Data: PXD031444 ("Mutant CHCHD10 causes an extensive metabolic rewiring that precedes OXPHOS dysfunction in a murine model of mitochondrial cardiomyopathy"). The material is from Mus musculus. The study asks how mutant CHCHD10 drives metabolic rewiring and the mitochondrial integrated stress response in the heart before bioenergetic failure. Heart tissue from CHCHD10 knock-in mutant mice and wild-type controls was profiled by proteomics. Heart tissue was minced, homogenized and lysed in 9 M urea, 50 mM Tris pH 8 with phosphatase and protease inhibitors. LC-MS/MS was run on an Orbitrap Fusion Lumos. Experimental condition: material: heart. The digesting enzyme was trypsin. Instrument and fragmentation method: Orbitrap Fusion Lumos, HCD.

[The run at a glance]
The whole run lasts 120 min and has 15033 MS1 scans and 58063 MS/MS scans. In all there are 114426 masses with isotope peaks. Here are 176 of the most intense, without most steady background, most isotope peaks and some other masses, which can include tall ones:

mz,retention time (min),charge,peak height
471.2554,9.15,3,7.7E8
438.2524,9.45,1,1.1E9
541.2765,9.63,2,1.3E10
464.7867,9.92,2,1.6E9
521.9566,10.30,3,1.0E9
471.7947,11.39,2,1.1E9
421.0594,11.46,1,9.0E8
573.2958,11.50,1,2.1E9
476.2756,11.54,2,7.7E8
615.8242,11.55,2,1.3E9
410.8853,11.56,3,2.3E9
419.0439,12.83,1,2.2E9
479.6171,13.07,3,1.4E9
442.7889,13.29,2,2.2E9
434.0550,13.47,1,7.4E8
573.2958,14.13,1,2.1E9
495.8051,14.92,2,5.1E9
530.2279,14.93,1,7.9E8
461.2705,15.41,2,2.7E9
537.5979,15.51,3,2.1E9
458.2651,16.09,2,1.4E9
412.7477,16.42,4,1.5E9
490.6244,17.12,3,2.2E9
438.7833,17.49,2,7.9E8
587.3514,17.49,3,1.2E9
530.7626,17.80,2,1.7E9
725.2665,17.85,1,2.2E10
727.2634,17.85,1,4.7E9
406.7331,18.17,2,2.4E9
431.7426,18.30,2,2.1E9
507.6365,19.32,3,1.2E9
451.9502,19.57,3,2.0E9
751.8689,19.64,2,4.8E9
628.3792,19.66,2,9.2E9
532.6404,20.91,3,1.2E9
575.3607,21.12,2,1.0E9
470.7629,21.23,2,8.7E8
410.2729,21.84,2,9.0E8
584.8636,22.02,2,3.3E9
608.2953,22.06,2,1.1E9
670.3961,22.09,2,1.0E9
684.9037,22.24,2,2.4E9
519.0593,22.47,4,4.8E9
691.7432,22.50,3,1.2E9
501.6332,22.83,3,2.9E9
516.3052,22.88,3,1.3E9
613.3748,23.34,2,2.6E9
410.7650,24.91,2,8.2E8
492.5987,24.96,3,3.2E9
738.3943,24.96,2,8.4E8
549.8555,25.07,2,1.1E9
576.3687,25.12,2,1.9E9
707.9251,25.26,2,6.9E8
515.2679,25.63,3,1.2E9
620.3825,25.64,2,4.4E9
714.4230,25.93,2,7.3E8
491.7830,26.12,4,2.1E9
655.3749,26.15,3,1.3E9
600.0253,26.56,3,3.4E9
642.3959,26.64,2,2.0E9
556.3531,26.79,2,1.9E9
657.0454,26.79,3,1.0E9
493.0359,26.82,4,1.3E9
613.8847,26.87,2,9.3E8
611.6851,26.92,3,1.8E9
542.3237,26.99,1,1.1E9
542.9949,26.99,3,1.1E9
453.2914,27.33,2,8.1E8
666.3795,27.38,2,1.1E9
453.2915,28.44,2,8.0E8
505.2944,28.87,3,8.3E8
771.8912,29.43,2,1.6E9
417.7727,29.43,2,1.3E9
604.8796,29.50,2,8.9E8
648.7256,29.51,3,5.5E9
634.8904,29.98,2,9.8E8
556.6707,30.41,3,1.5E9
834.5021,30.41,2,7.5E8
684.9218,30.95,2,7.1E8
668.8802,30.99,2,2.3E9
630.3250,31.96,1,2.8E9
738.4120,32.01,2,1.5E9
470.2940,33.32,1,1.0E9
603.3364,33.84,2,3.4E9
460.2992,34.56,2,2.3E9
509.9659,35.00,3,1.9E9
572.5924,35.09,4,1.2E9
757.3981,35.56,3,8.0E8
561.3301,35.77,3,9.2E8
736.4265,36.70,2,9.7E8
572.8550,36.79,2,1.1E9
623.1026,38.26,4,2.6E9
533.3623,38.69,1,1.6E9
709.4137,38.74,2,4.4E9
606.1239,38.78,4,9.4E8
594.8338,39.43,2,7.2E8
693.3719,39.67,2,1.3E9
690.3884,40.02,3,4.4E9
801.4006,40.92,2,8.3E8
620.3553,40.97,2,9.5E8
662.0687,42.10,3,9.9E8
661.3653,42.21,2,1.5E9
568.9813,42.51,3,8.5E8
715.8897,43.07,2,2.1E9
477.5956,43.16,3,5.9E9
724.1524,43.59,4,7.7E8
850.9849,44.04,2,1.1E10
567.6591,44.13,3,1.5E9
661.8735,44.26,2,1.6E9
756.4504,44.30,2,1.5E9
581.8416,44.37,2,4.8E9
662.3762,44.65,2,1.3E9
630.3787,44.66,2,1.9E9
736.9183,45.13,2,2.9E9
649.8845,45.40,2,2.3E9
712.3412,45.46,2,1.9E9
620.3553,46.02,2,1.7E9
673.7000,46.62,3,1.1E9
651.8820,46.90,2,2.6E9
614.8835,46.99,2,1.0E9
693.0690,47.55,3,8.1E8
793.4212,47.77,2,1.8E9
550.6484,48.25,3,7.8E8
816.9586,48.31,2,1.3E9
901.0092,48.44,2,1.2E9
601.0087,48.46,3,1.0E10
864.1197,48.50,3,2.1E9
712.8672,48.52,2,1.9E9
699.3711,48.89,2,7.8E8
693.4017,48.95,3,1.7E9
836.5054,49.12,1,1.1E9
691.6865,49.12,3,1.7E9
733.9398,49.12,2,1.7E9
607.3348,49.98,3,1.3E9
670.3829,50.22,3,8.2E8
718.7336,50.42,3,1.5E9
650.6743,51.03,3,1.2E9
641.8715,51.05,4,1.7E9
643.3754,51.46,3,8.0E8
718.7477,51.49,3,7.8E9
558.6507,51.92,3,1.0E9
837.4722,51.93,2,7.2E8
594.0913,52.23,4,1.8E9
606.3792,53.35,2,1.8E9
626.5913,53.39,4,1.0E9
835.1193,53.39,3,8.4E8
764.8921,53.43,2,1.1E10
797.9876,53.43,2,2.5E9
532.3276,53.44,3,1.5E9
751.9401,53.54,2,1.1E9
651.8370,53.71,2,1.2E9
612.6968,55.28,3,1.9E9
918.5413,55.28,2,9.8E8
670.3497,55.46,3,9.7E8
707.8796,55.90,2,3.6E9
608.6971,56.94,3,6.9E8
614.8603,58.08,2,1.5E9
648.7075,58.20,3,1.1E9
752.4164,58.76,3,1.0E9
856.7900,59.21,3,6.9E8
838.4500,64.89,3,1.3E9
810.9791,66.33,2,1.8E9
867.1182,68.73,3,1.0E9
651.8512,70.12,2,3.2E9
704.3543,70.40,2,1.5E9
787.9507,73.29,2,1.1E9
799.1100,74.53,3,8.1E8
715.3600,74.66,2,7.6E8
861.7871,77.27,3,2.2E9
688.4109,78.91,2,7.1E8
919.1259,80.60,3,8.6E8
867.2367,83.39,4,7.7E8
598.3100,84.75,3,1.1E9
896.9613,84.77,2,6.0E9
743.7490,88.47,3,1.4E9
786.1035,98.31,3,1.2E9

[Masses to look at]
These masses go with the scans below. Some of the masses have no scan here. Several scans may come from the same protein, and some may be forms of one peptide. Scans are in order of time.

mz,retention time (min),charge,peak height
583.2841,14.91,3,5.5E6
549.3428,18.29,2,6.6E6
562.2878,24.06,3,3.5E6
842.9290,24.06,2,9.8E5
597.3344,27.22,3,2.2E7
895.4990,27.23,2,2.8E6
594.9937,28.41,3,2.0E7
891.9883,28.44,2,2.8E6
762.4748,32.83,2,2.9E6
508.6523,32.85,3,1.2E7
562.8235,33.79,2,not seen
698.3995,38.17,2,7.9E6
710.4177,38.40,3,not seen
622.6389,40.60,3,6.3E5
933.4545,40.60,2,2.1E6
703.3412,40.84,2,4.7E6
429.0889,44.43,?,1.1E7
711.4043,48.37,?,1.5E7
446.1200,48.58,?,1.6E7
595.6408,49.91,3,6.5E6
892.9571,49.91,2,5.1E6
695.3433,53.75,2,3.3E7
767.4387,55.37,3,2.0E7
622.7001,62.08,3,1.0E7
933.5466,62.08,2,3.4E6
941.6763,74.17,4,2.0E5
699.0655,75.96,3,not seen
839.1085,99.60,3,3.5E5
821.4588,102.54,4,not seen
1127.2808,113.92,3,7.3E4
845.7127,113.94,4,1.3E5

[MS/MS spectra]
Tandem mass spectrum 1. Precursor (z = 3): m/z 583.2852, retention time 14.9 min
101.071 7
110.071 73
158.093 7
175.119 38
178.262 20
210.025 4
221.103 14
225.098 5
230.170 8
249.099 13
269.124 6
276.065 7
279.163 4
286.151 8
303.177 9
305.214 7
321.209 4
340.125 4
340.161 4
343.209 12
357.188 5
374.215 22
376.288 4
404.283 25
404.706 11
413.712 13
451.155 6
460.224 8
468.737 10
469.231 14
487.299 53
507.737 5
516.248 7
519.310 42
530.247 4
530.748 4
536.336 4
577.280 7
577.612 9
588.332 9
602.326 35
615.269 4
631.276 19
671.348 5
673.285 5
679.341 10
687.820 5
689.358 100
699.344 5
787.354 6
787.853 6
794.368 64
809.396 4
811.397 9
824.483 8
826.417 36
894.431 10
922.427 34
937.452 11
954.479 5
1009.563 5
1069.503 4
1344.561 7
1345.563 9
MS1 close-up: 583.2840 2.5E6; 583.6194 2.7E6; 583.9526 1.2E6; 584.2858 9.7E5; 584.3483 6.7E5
Fragment assignments: Imm-Q 101.07; Imm-H 110.07; y1-NH3 158.09; y1 175.12; int(HS) 225.10; int(DC[Carbamidomethyl]) 276.07; y2-NH3 286.15; y2 303.18; cleaved tag 305.21; int(HSD) 340.13; y3-NH3 357.19; y3 374.22; a1 376.29; b1 404.28; y7-H2O 2+ 404.71; y7 2+ 413.71; y8-H2O 2+ 468.74; y8-NH3 2+ 469.23; y4 487.30; b2 519.31; b6 2+ 530.25; b6 2+ M+1 530.75; parent-H2O 3+ 577.28; parent-NH3 3+ 577.61; y5 602.33; y10 2+ 615.27; b8 2+ 631.28; y6-H2O 671.35; b3 679.34; b9 2+ 687.82; y6 689.36; b4 794.37; y7-NH3 809.40; y7 826.42; a5 894.43; b5 922.43; y8-NH3 937.45; y8 954.48; y9 1069.50; y11 1344.56; y11 M+1 1345.56
Plausible peptides: {"[TMTpro]-VDC[Carbamidomethyl]DQHSDIAQR": "99%"}
From: Endoplasmic reticulum resident protein 44 (Erp44, Q9D1Q6)

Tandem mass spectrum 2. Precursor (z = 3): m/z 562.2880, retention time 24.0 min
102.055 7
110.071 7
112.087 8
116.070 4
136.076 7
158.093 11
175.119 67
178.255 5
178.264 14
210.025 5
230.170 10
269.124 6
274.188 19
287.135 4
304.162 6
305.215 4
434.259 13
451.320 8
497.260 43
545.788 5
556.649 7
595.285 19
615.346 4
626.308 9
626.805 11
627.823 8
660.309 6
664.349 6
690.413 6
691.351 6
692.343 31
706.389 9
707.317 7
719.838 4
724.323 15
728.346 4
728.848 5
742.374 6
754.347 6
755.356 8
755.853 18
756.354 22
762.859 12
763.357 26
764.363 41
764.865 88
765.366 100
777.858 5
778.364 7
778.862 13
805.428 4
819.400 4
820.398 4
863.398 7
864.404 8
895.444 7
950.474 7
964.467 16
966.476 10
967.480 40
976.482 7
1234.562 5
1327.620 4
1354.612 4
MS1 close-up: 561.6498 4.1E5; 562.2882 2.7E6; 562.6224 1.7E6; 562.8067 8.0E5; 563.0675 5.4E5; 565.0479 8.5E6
Fragment assignments: Imm-E 102.06; Imm-R-NH3 112.09; Imm-Y 136.08; y1-NH3 158.09; y1 175.12; y2-NH3 287.14; y2 304.16; cleaved tag 305.22; b1 434.26; y7 2+ 497.26; b6 2+ 545.79; y4 595.29; y9 2+ 626.31; y9 2+ M+1 626.81; a3 664.35; b8 2+ 691.35; b3 692.34; y5 724.32; b4 805.43; y6-NH3 863.40; y7-NH3 976.48; y9-NH3 1234.56
Plausible peptides: {"[TMTpro]-EEELREYQER": "99%"}
From: Eukaryotic translation initiation factor 3 subunit A (Eif3a, P23116)

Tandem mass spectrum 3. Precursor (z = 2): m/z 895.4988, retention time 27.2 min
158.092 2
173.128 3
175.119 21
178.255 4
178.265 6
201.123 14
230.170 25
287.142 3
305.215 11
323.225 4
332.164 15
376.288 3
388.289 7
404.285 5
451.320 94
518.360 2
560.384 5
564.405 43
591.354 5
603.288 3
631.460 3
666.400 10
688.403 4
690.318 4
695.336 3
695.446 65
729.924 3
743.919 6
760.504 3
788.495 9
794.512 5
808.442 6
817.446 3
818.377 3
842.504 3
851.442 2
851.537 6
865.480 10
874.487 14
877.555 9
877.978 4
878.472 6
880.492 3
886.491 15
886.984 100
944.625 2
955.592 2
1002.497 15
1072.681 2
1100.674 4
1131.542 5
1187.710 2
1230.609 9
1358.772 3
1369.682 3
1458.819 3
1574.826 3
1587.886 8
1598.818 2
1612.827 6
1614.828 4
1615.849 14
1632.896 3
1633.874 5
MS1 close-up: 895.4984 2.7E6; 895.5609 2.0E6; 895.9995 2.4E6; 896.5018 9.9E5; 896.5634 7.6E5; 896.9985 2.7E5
Fragment assignments: y1-NH3 158.09; y1 175.12; cleaved tag 305.22; a1 376.29; b1 404.29; b2 560.38; y6 603.29; a3 631.46; y7 690.32; b12 2+ 743.92; a4 760.50; b4 788.50; b13 2+ 808.44; y8 818.38; b5-NH3 842.50; parent-H2O 2+ 886.49; parent-NH3 2+ 886.98; b6-NH3 955.59; y10 1002.50; a7 1072.68; b7 1100.67; y11 1131.54; b8 1187.71; y12 1230.61; b11 1358.77; y13-NH3 1369.68
Plausible peptides: {"[TMTpro]-VRVEALQSGGGQER": "99%"}
From: Cysteine desulfurase (Nfs1, Q9Z1J3)

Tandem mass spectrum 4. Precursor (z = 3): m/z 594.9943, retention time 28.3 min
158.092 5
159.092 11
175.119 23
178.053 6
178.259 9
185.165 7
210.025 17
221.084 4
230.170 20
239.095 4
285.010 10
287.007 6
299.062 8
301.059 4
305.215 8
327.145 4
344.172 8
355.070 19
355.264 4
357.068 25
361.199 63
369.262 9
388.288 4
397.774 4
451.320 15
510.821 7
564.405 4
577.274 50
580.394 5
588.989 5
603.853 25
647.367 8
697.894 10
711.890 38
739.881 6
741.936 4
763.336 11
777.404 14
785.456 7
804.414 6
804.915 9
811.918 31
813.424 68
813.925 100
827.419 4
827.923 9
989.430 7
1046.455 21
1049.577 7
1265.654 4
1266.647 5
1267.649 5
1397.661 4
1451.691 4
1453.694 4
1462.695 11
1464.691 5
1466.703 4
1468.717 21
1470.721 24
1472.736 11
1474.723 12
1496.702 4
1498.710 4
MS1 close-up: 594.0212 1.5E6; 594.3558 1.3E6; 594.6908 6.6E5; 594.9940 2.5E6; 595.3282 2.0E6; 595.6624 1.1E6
Fragment assignments: y1-NH3 158.09; Imm-W 159.09; y1 175.12; cleaved tag 305.22; y2-NH3 344.17; y2 361.20; b1 2+ 369.26; b2 2+ 397.77; b4 2+ 510.82; y4 577.27; parent-H2O 3+ 588.99; b6 2+ 603.85; b7 2+ 647.37; b8 2+ 711.89; y6 763.34; y8 989.43; y9 1046.46
Plausible peptides: {"[TMTpro]-K[TMTpro]GPEADSEWR": "99%"}
From: Eukaryotic translation initiation factor 3 subunit A (Eif3a, P23116)

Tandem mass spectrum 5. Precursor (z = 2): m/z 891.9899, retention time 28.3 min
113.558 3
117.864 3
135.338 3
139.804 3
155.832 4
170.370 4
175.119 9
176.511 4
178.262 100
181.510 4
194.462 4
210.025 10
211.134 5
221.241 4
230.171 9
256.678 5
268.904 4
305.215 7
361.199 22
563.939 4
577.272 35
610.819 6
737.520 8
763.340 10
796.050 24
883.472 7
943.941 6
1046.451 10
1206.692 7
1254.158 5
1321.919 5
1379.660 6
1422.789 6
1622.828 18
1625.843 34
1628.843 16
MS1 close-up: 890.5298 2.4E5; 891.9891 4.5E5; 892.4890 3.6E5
Same neutral mass as scan 4, at another charge and at about the same time. Shared peaks include scan 4's y1, y2, y4, y6 and y9.
Fragment assignments: y1 175.12; cleaved tag 305.22; y2 361.20; y4 577.27; b1 737.52; y6 763.34; parent-NH3 2+ 883.47; y9 1046.45; b6 1206.69; b8 1422.79
Plausible peptides: {"[TMTpro]-K[TMTpro]GPEADSEWR": "99%"}
From: Eukaryotic translation initiation factor 3 subunit A (Eif3a, P23116)

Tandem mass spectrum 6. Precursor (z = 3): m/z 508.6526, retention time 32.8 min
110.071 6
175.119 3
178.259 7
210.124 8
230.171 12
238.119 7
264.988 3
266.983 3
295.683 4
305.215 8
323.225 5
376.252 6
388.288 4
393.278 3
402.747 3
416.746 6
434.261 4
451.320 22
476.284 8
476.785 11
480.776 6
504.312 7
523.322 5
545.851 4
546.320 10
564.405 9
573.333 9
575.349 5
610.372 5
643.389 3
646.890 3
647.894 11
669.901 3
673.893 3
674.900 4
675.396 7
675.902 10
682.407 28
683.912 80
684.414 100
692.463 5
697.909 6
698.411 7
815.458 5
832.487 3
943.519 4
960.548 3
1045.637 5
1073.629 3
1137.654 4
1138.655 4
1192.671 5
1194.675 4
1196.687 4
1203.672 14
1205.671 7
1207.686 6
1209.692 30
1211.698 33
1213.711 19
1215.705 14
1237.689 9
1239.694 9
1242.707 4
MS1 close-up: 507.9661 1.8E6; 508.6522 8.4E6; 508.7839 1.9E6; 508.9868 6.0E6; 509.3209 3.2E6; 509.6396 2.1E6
Fragment assignments: b2 2+ 295.68; cleaved tag 305.22; y4-NH3 2+ 402.75; b4 2+ 416.75; b1 434.26; y1 451.32; b5 2+ 480.78; y6 2+ 545.85; y2 564.41; b2-NH3 573.33; y3 692.46; b4-NH3 815.46; b4 832.49; b5-NH3 943.52; b5 960.55; a6 1045.64; b6 1073.63
Plausible peptides: {"[TMTpro]-ERLEQIK[TMTpro]": "85%"}
From: Eukaryotic translation initiation factor 3 subunit A (Eif3a, P23116)

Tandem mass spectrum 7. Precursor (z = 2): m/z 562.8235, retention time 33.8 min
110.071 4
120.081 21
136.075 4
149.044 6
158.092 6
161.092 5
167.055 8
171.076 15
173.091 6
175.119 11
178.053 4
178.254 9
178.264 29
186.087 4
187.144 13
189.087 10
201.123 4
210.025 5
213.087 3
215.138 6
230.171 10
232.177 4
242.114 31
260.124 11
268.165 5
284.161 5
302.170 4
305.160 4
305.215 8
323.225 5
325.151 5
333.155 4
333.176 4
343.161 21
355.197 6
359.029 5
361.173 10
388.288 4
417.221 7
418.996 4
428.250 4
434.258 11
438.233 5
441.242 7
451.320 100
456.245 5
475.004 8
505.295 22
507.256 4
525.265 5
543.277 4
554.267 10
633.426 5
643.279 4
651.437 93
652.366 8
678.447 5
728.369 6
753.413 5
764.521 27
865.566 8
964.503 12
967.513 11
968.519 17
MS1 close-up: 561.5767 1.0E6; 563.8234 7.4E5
Fragment assignments: none made
Plausible peptides: no confident match

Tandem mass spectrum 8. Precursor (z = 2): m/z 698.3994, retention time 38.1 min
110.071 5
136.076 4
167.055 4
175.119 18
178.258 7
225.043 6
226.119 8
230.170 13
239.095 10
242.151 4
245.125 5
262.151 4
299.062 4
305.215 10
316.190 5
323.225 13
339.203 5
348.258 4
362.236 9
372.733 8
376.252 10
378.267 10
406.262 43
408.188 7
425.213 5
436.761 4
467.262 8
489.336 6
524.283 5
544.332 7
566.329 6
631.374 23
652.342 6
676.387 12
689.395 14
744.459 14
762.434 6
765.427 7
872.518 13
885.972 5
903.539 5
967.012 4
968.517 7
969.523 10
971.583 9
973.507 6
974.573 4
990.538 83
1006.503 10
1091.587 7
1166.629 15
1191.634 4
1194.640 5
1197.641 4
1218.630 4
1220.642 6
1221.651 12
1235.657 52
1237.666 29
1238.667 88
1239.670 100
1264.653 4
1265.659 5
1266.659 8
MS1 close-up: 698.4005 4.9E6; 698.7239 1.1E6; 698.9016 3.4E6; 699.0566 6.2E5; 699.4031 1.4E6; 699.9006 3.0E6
Fragment assignments: Imm-Y 136.08; y1 175.12; y2-NH3 245.13; y2 262.15; cleaved tag 305.22; int(PQI) 339.20; a1 378.27; b1 406.26; y3-NH3 408.19; y3 425.21; int(PQIQ) 467.26; y4 524.28; int(PQIQV) 566.33; b3 631.37; y5 652.34; parent-H2O 2+ 689.40; b4 744.46; y6 765.43; b5 872.52; b6 971.58; y8-NH3 973.51; y8 990.54
Plausible peptides: {"[TMTpro]-TPQIQVYSR": "99%"}
From: Beta-2-microglobulin (B2m, P01887)

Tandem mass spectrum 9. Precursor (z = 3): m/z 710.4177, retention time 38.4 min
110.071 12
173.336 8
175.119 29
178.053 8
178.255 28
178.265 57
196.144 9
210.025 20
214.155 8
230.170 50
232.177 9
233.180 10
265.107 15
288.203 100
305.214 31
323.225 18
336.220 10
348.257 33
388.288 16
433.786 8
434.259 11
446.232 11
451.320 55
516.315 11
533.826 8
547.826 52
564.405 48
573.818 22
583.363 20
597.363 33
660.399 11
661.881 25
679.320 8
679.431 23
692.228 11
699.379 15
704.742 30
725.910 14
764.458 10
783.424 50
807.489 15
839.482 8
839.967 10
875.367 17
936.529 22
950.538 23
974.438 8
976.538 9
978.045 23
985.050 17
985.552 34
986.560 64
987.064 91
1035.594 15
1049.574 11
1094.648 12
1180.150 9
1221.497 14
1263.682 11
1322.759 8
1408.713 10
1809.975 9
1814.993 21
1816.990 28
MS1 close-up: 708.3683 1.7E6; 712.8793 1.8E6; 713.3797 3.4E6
Fragment assignments: cleaved tag 305.21; b2 2+ 433.79; b1 434.26; y1 451.32; b4 2+ 547.83; y2 564.41; b5 2+ 597.36; b6 2+ 661.88; y3 679.43; parent-NH3 3+ 704.74; b7 2+ 725.91; b8 2+ 783.42; y4 807.49; b9 2+ 839.97; y5 936.53; y6 1035.59; b4 1094.65; y8 1263.68; b6 1322.76
Plausible peptides: {"[TMTpro]-EK[TMTpro]NNVEQDLK[TMTpro]": "99%"}
From: Epidermal growth factor receptor substrate 15 (Eps15, P42567)

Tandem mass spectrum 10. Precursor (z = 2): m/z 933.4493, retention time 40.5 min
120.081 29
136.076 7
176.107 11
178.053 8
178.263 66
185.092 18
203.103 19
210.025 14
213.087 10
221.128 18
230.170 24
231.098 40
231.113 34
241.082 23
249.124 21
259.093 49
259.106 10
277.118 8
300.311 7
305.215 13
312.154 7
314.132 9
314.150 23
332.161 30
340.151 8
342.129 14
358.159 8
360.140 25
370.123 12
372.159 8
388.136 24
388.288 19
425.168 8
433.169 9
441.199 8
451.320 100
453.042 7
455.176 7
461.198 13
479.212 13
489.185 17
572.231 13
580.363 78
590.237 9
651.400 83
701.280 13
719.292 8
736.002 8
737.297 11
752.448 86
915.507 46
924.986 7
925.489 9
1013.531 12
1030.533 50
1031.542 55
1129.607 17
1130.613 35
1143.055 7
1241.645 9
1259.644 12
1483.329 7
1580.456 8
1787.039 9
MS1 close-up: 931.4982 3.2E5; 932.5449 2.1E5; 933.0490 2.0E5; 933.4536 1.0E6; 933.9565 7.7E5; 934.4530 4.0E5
Fragment assignments: Imm-F 120.08; Imm-Y 136.08; int(TT-H2O) 185.09; int(TT) 203.10; int(TE-H2O) 213.09; a2 221.13; int(TE) 231.10; b2-H2O 231.11; int(EE-H2O) 241.08; b2 249.12; int(EE) 259.09; cleaved tag 305.22; b3-H2O 332.16; int(EEV-H2O) 340.15; int(TEE-H2O) 342.13; int(EEV) 358.16; int(TEE) 360.14; int(EEE-H2O) 370.12; int(EEE) 388.14; y1 451.32; b4-H2O 461.20; b4 479.21; int(TEEE) 489.19; y2 580.36; y3 651.40; b6-H2O 719.29; b6 737.30; y4 752.45; y5 915.51; y6 1030.53; y6 M+1 1031.54; y7 1129.61
Plausible peptides: {"FTTEEEVDYTAEK[TMTpro]": "99%"}
From: Cysteine desulfurase (Nfs1, Q9Z1J3)

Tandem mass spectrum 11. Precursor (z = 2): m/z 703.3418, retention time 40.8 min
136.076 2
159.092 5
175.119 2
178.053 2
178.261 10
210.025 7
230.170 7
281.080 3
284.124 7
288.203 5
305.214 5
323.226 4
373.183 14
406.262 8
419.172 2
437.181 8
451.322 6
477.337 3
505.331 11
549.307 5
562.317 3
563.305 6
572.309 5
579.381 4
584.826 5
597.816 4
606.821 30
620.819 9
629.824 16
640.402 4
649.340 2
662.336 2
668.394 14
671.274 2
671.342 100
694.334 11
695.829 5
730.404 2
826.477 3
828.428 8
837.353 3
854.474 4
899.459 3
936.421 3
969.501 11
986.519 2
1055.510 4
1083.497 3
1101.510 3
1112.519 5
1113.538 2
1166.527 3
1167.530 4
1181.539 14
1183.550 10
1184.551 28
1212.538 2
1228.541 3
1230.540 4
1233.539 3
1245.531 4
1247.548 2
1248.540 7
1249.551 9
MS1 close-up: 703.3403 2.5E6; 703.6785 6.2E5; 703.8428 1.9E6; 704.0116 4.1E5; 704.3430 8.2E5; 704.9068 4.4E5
Fragment assignments: Imm-Y 136.08; Imm-W 159.09; y2 281.08; cleaved tag 305.21; y3-CH4SO 373.18; b1 406.26; y3-H2O 419.17; y3 437.18; a2 477.34; b2 505.33; b6 2+ 563.31; b7 2+ 620.82; a3 640.40; b3 668.39; parent-CH4SO 2+ 671.34; parent-H2O 2+ 694.33; a4 826.48; y6-CH4SO 837.35; b4 854.47; y7-CH4SO 936.42; b5 969.50
Plausible peptides: {"[TMTpro]-TVYWDRDM[Oxidation]": "99%"}
From: Beta-2-microglobulin (B2m, P01887)

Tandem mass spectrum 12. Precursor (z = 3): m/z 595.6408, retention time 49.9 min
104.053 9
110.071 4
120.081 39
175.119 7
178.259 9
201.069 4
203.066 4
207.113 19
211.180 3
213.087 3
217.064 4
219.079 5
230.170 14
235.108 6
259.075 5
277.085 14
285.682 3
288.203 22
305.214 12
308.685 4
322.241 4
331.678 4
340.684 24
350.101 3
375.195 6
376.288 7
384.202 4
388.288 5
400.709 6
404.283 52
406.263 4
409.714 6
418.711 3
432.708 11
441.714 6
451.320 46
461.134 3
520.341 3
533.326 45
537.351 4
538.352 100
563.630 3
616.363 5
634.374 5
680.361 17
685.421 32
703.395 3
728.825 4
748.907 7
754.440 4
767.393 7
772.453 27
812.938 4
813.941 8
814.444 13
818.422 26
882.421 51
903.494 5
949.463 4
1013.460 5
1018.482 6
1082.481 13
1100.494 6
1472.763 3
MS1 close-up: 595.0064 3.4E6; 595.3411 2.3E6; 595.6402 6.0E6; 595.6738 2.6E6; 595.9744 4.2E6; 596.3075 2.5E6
Fragment assignments: Imm-M 104.05; Imm-F 120.08; int(MS-H2O) 201.07; int(SD) 203.07; int(SF-CO) 207.11; int(MS) 219.08; int(SF) 235.11; int(EM[Oxidation]-H2O) 259.08; int(EM[Oxidation]) 277.09; cleaved tag 305.21; int(M[Oxidation]SD) 350.10; a1 376.29; b1 404.28; y1 451.32; y2-H2O 520.34; b2 533.33; y2 538.35; b3-CH4SO 616.36; b3 680.36; y3 685.42; b4-CH4SO 703.40; y4-H2O 754.44; b4 767.39; y4 772.45; b5-CH4SO 818.42; b5 882.42; y5 903.49; b6-CH4SO 949.46; b6 1013.46; b7-H2O 1082.48; b7 1100.49
Plausible peptides: {"[TMTpro]-VEM[Oxidation]SDMSFSK[TMTpro]": "99%"}
From: Beta-2-microglobulin (B2m, P01887)

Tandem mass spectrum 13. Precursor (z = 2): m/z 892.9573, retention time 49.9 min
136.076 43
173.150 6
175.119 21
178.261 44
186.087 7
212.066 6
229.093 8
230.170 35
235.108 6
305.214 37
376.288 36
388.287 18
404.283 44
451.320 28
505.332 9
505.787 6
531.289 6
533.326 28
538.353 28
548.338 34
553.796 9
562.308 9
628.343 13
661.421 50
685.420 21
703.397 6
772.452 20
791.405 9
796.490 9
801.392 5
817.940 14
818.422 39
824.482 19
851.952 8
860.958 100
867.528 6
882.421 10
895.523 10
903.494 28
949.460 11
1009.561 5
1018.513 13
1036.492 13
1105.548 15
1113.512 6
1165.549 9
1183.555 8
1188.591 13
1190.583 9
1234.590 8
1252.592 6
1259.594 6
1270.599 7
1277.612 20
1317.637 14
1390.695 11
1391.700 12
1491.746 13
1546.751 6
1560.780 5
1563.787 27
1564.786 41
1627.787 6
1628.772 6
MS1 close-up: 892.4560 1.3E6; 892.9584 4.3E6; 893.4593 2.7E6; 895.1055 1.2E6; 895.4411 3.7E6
Same neutral mass as scan 12, at another charge and at about the same time. Shared peaks include scan 12's b1, b2, b5, y1, y2, y3, y4 and y5.
Fragment assignments: cleaved tag 305.21; a1 376.29; b1 404.28; y1 451.32; a2 505.33; b2 533.33; y2 538.35; y3 685.42; b4-CH4SO 703.40; y4 772.45; b5-CH4SO 818.42; parent-CH4SO 2+ 860.96; b5 882.42; y5 903.49; b6-CH4SO 949.46; y6 1018.51; b7-CH4SO 1036.49; y7 1105.55; b8-CH4SO 1183.56; y8-CH4SO 1188.59; y8 1252.59; b9-CH4SO 1270.60; y9-CH4SO 1317.64
Plausible peptides: {"[TMTpro]-VEM[Oxidation]SDMSFSK[TMTpro]": "99%"}
From: Beta-2-microglobulin (B2m, P01887)

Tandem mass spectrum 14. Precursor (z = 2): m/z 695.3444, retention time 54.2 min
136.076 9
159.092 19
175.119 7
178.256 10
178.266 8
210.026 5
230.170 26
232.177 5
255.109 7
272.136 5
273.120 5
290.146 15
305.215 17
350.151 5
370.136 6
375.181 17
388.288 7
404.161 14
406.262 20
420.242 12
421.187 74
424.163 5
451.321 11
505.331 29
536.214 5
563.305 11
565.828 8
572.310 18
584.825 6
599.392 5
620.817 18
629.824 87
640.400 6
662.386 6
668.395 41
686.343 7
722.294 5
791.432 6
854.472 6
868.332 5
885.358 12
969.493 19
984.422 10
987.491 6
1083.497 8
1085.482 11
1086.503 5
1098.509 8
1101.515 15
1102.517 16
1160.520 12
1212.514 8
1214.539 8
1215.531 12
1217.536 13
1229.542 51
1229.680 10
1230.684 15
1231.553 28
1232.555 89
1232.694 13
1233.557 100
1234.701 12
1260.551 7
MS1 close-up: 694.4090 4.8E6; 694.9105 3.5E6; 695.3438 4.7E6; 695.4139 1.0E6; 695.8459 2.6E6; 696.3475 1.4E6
Compared with scan 11, the neutral mass is about 15.99 Da lighter. The peaks in common include scan 11's b1, b2, b3, b4, b5, b6 2+ and b7 2+. Moved by the same mass: that scan's y3 to 421.19.
Fragment assignments: Imm-Y 136.08; Imm-W 159.09; cleaved tag 305.22; y3-NH3 404.16; b1 406.26; y3 421.19; b2 505.33; y4 536.21; b6 2+ 563.31; b7 2+ 620.82; a3 640.40; b3 668.40; parent-H2O 2+ 686.34; y5 722.29; b4 854.47; y6-NH3 868.33; y6 885.36; b5 969.49; y7 984.42
Plausible peptides: {"[TMTpro]-TVYWDRDM": "99%"}
From: Beta-2-microglobulin (B2m, P01887)

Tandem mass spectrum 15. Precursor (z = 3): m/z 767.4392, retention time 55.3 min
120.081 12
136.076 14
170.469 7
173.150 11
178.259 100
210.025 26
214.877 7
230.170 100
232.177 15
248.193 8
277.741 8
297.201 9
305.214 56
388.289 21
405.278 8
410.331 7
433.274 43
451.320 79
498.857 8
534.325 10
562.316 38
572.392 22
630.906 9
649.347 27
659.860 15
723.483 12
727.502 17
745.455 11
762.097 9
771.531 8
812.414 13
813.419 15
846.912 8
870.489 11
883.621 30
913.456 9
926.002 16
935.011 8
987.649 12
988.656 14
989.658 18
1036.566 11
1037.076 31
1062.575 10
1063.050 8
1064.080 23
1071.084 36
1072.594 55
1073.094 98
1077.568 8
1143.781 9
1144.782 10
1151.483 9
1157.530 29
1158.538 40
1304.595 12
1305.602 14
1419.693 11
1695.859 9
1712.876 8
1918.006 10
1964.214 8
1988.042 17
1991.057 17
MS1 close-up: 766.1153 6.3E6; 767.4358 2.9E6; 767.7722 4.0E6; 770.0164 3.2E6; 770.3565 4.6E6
Fragment assignments: Imm-F 120.08; Imm-Y 136.08; cleaved tag 305.21; a1 405.28; b1 433.27; y1 451.32; y3 2+ 498.86; a2 534.33; b2 562.32; y4 2+ 572.39; b3 649.35; b4 812.41; y2 883.62; b5 913.46; y10-NH3 2+ 926.00; y4 1143.78; y4 M+1 1144.78; b7 1157.53; b7 M+1 1158.54; b8 1304.60; b8 M+1 1305.60
Plausible peptides: {"[TMTpro]-QESYTEDFIK[TMTpro]K[TMTpro]": "99%"}
From: Small ribosomal subunit protein uS9m (Mrps9, Q9D7N3)

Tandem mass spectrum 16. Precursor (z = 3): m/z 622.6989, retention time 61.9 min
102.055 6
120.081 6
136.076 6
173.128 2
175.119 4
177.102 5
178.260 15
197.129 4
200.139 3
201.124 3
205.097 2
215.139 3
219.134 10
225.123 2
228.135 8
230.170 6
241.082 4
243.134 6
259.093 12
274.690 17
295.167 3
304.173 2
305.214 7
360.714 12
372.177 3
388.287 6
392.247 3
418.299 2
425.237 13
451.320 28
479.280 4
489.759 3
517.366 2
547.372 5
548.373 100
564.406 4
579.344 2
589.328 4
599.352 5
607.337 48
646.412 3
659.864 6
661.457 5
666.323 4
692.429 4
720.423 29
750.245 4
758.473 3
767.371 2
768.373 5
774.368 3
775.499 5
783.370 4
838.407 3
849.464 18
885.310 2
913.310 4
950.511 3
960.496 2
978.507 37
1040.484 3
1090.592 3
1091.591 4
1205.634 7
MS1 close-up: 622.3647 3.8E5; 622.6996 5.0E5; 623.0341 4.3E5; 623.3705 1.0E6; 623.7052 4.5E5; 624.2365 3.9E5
Fragment assignments: Imm-E 102.06; cleaved tag 305.21; b1 418.30; y1 451.32; y2 564.41; a5 692.43; b5 720.42; b6 849.46; b7 950.51
Plausible peptides: {"[TMTpro]-IGGSTETGRHIK[TMTpro] selected as M+2": "90%"}
From: Dolichyl-diphosphooligosaccharide--protein glycosyltransferase subunit STT3A (Stt3a, P46978)

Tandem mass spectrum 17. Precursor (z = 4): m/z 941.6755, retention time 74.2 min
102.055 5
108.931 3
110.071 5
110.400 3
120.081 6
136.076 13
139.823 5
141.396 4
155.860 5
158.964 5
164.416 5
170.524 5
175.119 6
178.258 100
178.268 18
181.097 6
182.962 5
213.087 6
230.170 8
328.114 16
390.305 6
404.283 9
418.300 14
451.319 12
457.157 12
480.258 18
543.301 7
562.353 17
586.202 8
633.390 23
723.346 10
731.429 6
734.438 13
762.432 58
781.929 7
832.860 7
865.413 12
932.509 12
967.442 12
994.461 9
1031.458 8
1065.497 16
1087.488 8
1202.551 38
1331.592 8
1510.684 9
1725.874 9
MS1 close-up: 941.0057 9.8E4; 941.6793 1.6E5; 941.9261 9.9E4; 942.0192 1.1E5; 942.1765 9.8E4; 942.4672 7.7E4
Fragment assignments: Imm-E 102.06; Imm-H 110.07; Imm-F 120.08; Imm-Y 136.08; y1 175.12; int(PD) 213.09; int(PDD) 328.11; a1 390.31; b1 418.30; int(EPDD) 457.16; y4 480.26; b3 562.35; int(PDDEE) 586.20; b4 633.39; y6 723.35; a5 734.44; b5 762.43; y8 865.41; y9 994.46; y10 1065.50; y11 1202.55; y12 1331.59; b11 1510.68
Plausible peptides: {"[TMTpro]-LSGAEPDDEEYQEFEEM[Oxidation]LEHAEAAQDFASR": "90%"}
From: Vacuole membrane protein 1 (Vmp1, Q99KU0)

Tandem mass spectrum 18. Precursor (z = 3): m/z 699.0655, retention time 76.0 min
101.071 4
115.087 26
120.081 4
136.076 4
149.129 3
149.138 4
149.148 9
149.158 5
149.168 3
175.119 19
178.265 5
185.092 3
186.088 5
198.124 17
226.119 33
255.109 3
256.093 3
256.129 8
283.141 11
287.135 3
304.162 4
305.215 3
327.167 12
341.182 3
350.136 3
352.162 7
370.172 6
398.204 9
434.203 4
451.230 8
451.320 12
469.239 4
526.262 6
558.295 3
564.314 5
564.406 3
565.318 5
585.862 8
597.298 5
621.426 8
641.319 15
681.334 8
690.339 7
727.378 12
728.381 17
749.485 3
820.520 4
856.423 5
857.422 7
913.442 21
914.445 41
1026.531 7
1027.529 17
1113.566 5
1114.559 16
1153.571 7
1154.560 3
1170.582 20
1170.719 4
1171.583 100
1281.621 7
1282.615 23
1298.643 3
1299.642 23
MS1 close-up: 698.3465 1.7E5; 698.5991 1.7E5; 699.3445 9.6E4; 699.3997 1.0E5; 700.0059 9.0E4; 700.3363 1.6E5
Fragment assignments: Imm-Q 101.07; b2 185.09; b3 256.13; cleaved tag 305.22; b4 327.17; b5 398.20; b6-H2O 451.23; y1 451.32; b6 469.24; b7 526.26; y2 564.41; y9 2+ 585.86; b8 597.30; y3 621.43; y4 749.49; y5 820.52; y9 1170.72
Plausible peptides: {"[Acetyl]-AAAAAAGAASGLPGPVAQGLK[TMTpro]": "90%"}
From: Importin-9 (Ipo9, Q91YE6)

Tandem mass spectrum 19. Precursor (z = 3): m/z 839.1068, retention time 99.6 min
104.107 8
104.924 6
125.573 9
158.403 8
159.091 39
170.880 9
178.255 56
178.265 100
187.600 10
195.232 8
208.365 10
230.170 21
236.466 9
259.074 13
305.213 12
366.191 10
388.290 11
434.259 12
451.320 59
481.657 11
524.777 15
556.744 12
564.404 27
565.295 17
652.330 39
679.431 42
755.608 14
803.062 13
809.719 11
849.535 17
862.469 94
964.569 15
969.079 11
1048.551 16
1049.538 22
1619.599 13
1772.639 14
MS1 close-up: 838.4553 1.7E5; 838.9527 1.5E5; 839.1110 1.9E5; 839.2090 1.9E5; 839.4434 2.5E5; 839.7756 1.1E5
Fragment assignments: Imm-W 159.09; cleaved tag 305.21; b1 434.26; y1 451.32; y2 564.40; b2 565.30; b3 652.33; y3 679.43; y5 849.54; b5 862.47; y6 964.57; b6 1048.55
Plausible peptides: {"[TMTpro]-EMSPLWEM[Oxidation]VQDGIDLK[TMTpro]": "99%"}
From: Cysteine desulfurase (Nfs1, Q9Z1J3)

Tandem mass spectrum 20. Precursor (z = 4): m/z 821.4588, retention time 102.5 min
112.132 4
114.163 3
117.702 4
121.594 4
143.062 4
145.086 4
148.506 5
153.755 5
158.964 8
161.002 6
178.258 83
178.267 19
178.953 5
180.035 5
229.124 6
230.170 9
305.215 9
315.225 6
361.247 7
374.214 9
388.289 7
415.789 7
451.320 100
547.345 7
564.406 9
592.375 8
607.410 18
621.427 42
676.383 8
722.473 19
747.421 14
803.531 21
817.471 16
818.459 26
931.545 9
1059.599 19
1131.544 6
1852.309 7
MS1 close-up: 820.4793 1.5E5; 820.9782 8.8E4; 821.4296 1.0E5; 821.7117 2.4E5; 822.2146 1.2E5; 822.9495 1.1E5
Fragment assignments: cleaved tag 305.22; y1 451.32; b2 547.35; y3 607.41; b3 676.38; b4 747.42; b5 818.46; b6 931.55; b7 1059.60
Plausible peptides: {"[TMTpro]-ELEAAIQPDTSLVSVM[Oxidation]TVNNEIGVK[TMTpro] selected as M+1": "70%", "[TMTpro]-ELEAAIQP[Oxidation]DTSLVSVMTVNNEIGVK[TMTpro] selected as M+1": "15%"}
From: Cysteine desulfurase (Nfs1, Q9Z1J3)

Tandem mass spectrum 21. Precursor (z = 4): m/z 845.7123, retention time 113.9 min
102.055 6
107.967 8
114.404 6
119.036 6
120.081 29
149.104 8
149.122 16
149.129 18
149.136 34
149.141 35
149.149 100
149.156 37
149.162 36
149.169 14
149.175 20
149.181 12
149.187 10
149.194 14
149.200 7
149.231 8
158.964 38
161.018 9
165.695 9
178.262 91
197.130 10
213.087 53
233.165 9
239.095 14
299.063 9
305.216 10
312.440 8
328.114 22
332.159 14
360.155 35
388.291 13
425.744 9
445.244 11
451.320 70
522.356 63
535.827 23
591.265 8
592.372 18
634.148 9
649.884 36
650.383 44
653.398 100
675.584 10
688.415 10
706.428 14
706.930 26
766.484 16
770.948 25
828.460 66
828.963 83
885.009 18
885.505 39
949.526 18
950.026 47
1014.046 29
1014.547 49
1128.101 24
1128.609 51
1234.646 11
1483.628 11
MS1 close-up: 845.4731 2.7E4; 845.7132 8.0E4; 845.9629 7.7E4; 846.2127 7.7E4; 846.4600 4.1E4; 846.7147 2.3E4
Fragment assignments: Imm-E 102.06; Imm-F 120.08; cleaved tag 305.22; int(DPD) 328.11; int(PDF) 360.16; y1 451.32; y2 522.36; b4 2+ 535.83; b5 2+ 592.37; b6 2+ 649.88; b6 2+ M+1 650.38; y3 653.40; b7 2+ 706.43; y4 766.48; b8 2+ 770.95; b9 2+ 828.46; b9 2+ M+1 828.96; b10 2+ 885.01; b11 2+ 949.53; b12 2+ 1014.05; b12 2+ M+1 1014.55; b14 2+ 1128.10; b14 2+ M+1 1128.61
Plausible peptides: {"[TMTpro]-AFK[TMTpro]DIDIEDLEELDPDFIMAK[TMTpro]": "99%"}
From: Eukaryotic translation initiation factor 3 subunit A (Eif3a, P23116)

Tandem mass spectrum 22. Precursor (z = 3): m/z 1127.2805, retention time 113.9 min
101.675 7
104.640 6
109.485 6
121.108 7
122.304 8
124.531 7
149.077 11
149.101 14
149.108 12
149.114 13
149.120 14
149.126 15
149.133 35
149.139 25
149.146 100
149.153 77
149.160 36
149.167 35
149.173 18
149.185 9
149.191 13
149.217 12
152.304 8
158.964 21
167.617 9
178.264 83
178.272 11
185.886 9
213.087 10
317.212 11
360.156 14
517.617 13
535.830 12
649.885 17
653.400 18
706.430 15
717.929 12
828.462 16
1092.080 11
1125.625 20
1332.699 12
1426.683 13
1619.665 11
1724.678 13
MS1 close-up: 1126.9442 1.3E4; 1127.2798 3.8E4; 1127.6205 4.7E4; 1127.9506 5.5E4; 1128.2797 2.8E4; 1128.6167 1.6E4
Same neutral mass as scan 21, at another charge and at about the same time. The peaks in common include scan 21's b4 2+, b6 2+, b7 2+, b9 2+ and y3.
Fragment assignments: b4 2+ 535.83; b6 2+ 649.89; y3 653.40; b7 2+ 706.43; b9 2+ 828.46; y7 1125.63
Plausible peptides: {"[TMTpro]-AFK[TMTpro]DIDIEDLEELDPDFIMAK[TMTpro]": "90%"}
From: Eukaryotic translation initiation factor 3 subunit A (Eif3a, P23116)

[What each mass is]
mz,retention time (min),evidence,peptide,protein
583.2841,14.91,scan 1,[TMTpro]-VDC[Carbamidomethyl]DQHSDIAQR,Erp44
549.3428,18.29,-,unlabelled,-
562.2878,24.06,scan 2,[TMTpro]-EEELREYQER,Eif3a
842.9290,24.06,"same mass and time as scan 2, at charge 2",[TMTpro]-EEELREYQER,Eif3a
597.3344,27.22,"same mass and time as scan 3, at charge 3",[TMTpro]-VRVEALQSGGGQER,Nfs1
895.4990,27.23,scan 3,[TMTpro]-VRVEALQSGGGQER,Nfs1
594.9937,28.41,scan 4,[TMTpro]-K[TMTpro]GPEADSEWR,Eif3a
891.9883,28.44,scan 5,[TMTpro]-K[TMTpro]GPEADSEWR,Eif3a
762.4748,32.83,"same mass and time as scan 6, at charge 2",[TMTpro]-ERLEQIK[TMTpro],Eif3a
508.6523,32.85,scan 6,[TMTpro]-ERLEQIK[TMTpro],Eif3a
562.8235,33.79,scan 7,unlabelled,-
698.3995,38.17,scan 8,[TMTpro]-TPQIQVYSR,B2m
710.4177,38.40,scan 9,[TMTpro]-EK[TMTpro]NNVEQDLK[TMTpro],Eps15
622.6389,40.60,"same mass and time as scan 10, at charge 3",FTTEEEVDYTAEK[TMTpro],Nfs1
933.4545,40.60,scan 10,FTTEEEVDYTAEK[TMTpro],Nfs1
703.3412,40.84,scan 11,[TMTpro]-TVYWDRDM[Oxidation],B2m
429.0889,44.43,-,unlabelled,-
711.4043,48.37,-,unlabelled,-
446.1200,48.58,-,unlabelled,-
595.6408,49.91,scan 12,[TMTpro]-VEM[Oxidation]SDMSFSK[TMTpro],B2m
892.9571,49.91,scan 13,[TMTpro]-VEM[Oxidation]SDMSFSK[TMTpro],B2m
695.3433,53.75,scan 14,[TMTpro]-TVYWDRDM,B2m
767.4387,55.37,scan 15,[TMTpro]-QESYTEDFIK[TMTpro]K[TMTpro],Mrps9
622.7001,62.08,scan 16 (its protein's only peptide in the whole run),[TMTpro]-IGGSTETGRHIK[TMTpro] selected as M+2,Stt3a (rests on one peptide)
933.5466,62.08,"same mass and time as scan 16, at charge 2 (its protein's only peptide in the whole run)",[TMTpro]-IGGSTETGRHIK[TMTpro] selected as M+2,Stt3a (rests on one peptide)
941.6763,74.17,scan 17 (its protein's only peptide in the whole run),[TMTpro]-LSGAEPDDEEYQEFEEM[Oxidation]LEHAEAAQDFASR,Vmp1 (rests on one peptide)
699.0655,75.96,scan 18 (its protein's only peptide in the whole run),[Acetyl]-AAAAAAGAASGLPGPVAQGLK[TMTpro],Ipo9 (rests on one peptide)
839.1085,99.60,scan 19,[TMTpro]-EMSPLWEM[Oxidation]VQDGIDLK[TMTpro],Nfs1
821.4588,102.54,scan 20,[TMTpro]-ELEAAIQPDTSLVSVM[Oxidation]TVNNEIGVK[TMTpro] selected as M+1 (site uncertain),Nfs1
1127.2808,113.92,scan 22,[TMTpro]-AFK[TMTpro]DIDIEDLEELDPDFIMAK[TMTpro],Eif3a
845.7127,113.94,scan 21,[TMTpro]-AFK[TMTpro]DIDIEDLEELDPDFIMAK[TMTpro],Eif3a

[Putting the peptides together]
- Scans 2, 4, 5, 6, 21 and 22: 4 peptides of Eukaryotic translation initiation factor 3 subunit A (Eif3a, P23116). These scans cover residues 638-644, 652-672, 838-847 and 901-910 of its 1344 residues.
- Scans 3, 10, 19 and 20: 4 peptides of Cysteine desulfurase (Nfs1, Q9Z1J3). These scans cover residues 190-214, 278-291, 415-427 and 437-452 of its 459 residues.
- Scans 8, 11, 12, 13 and 14: 3 peptides of Beta-2-microglobulin (B2m, P01887). These scans cover residues 24-32, 69-78 and 112-119 of its 119 residues.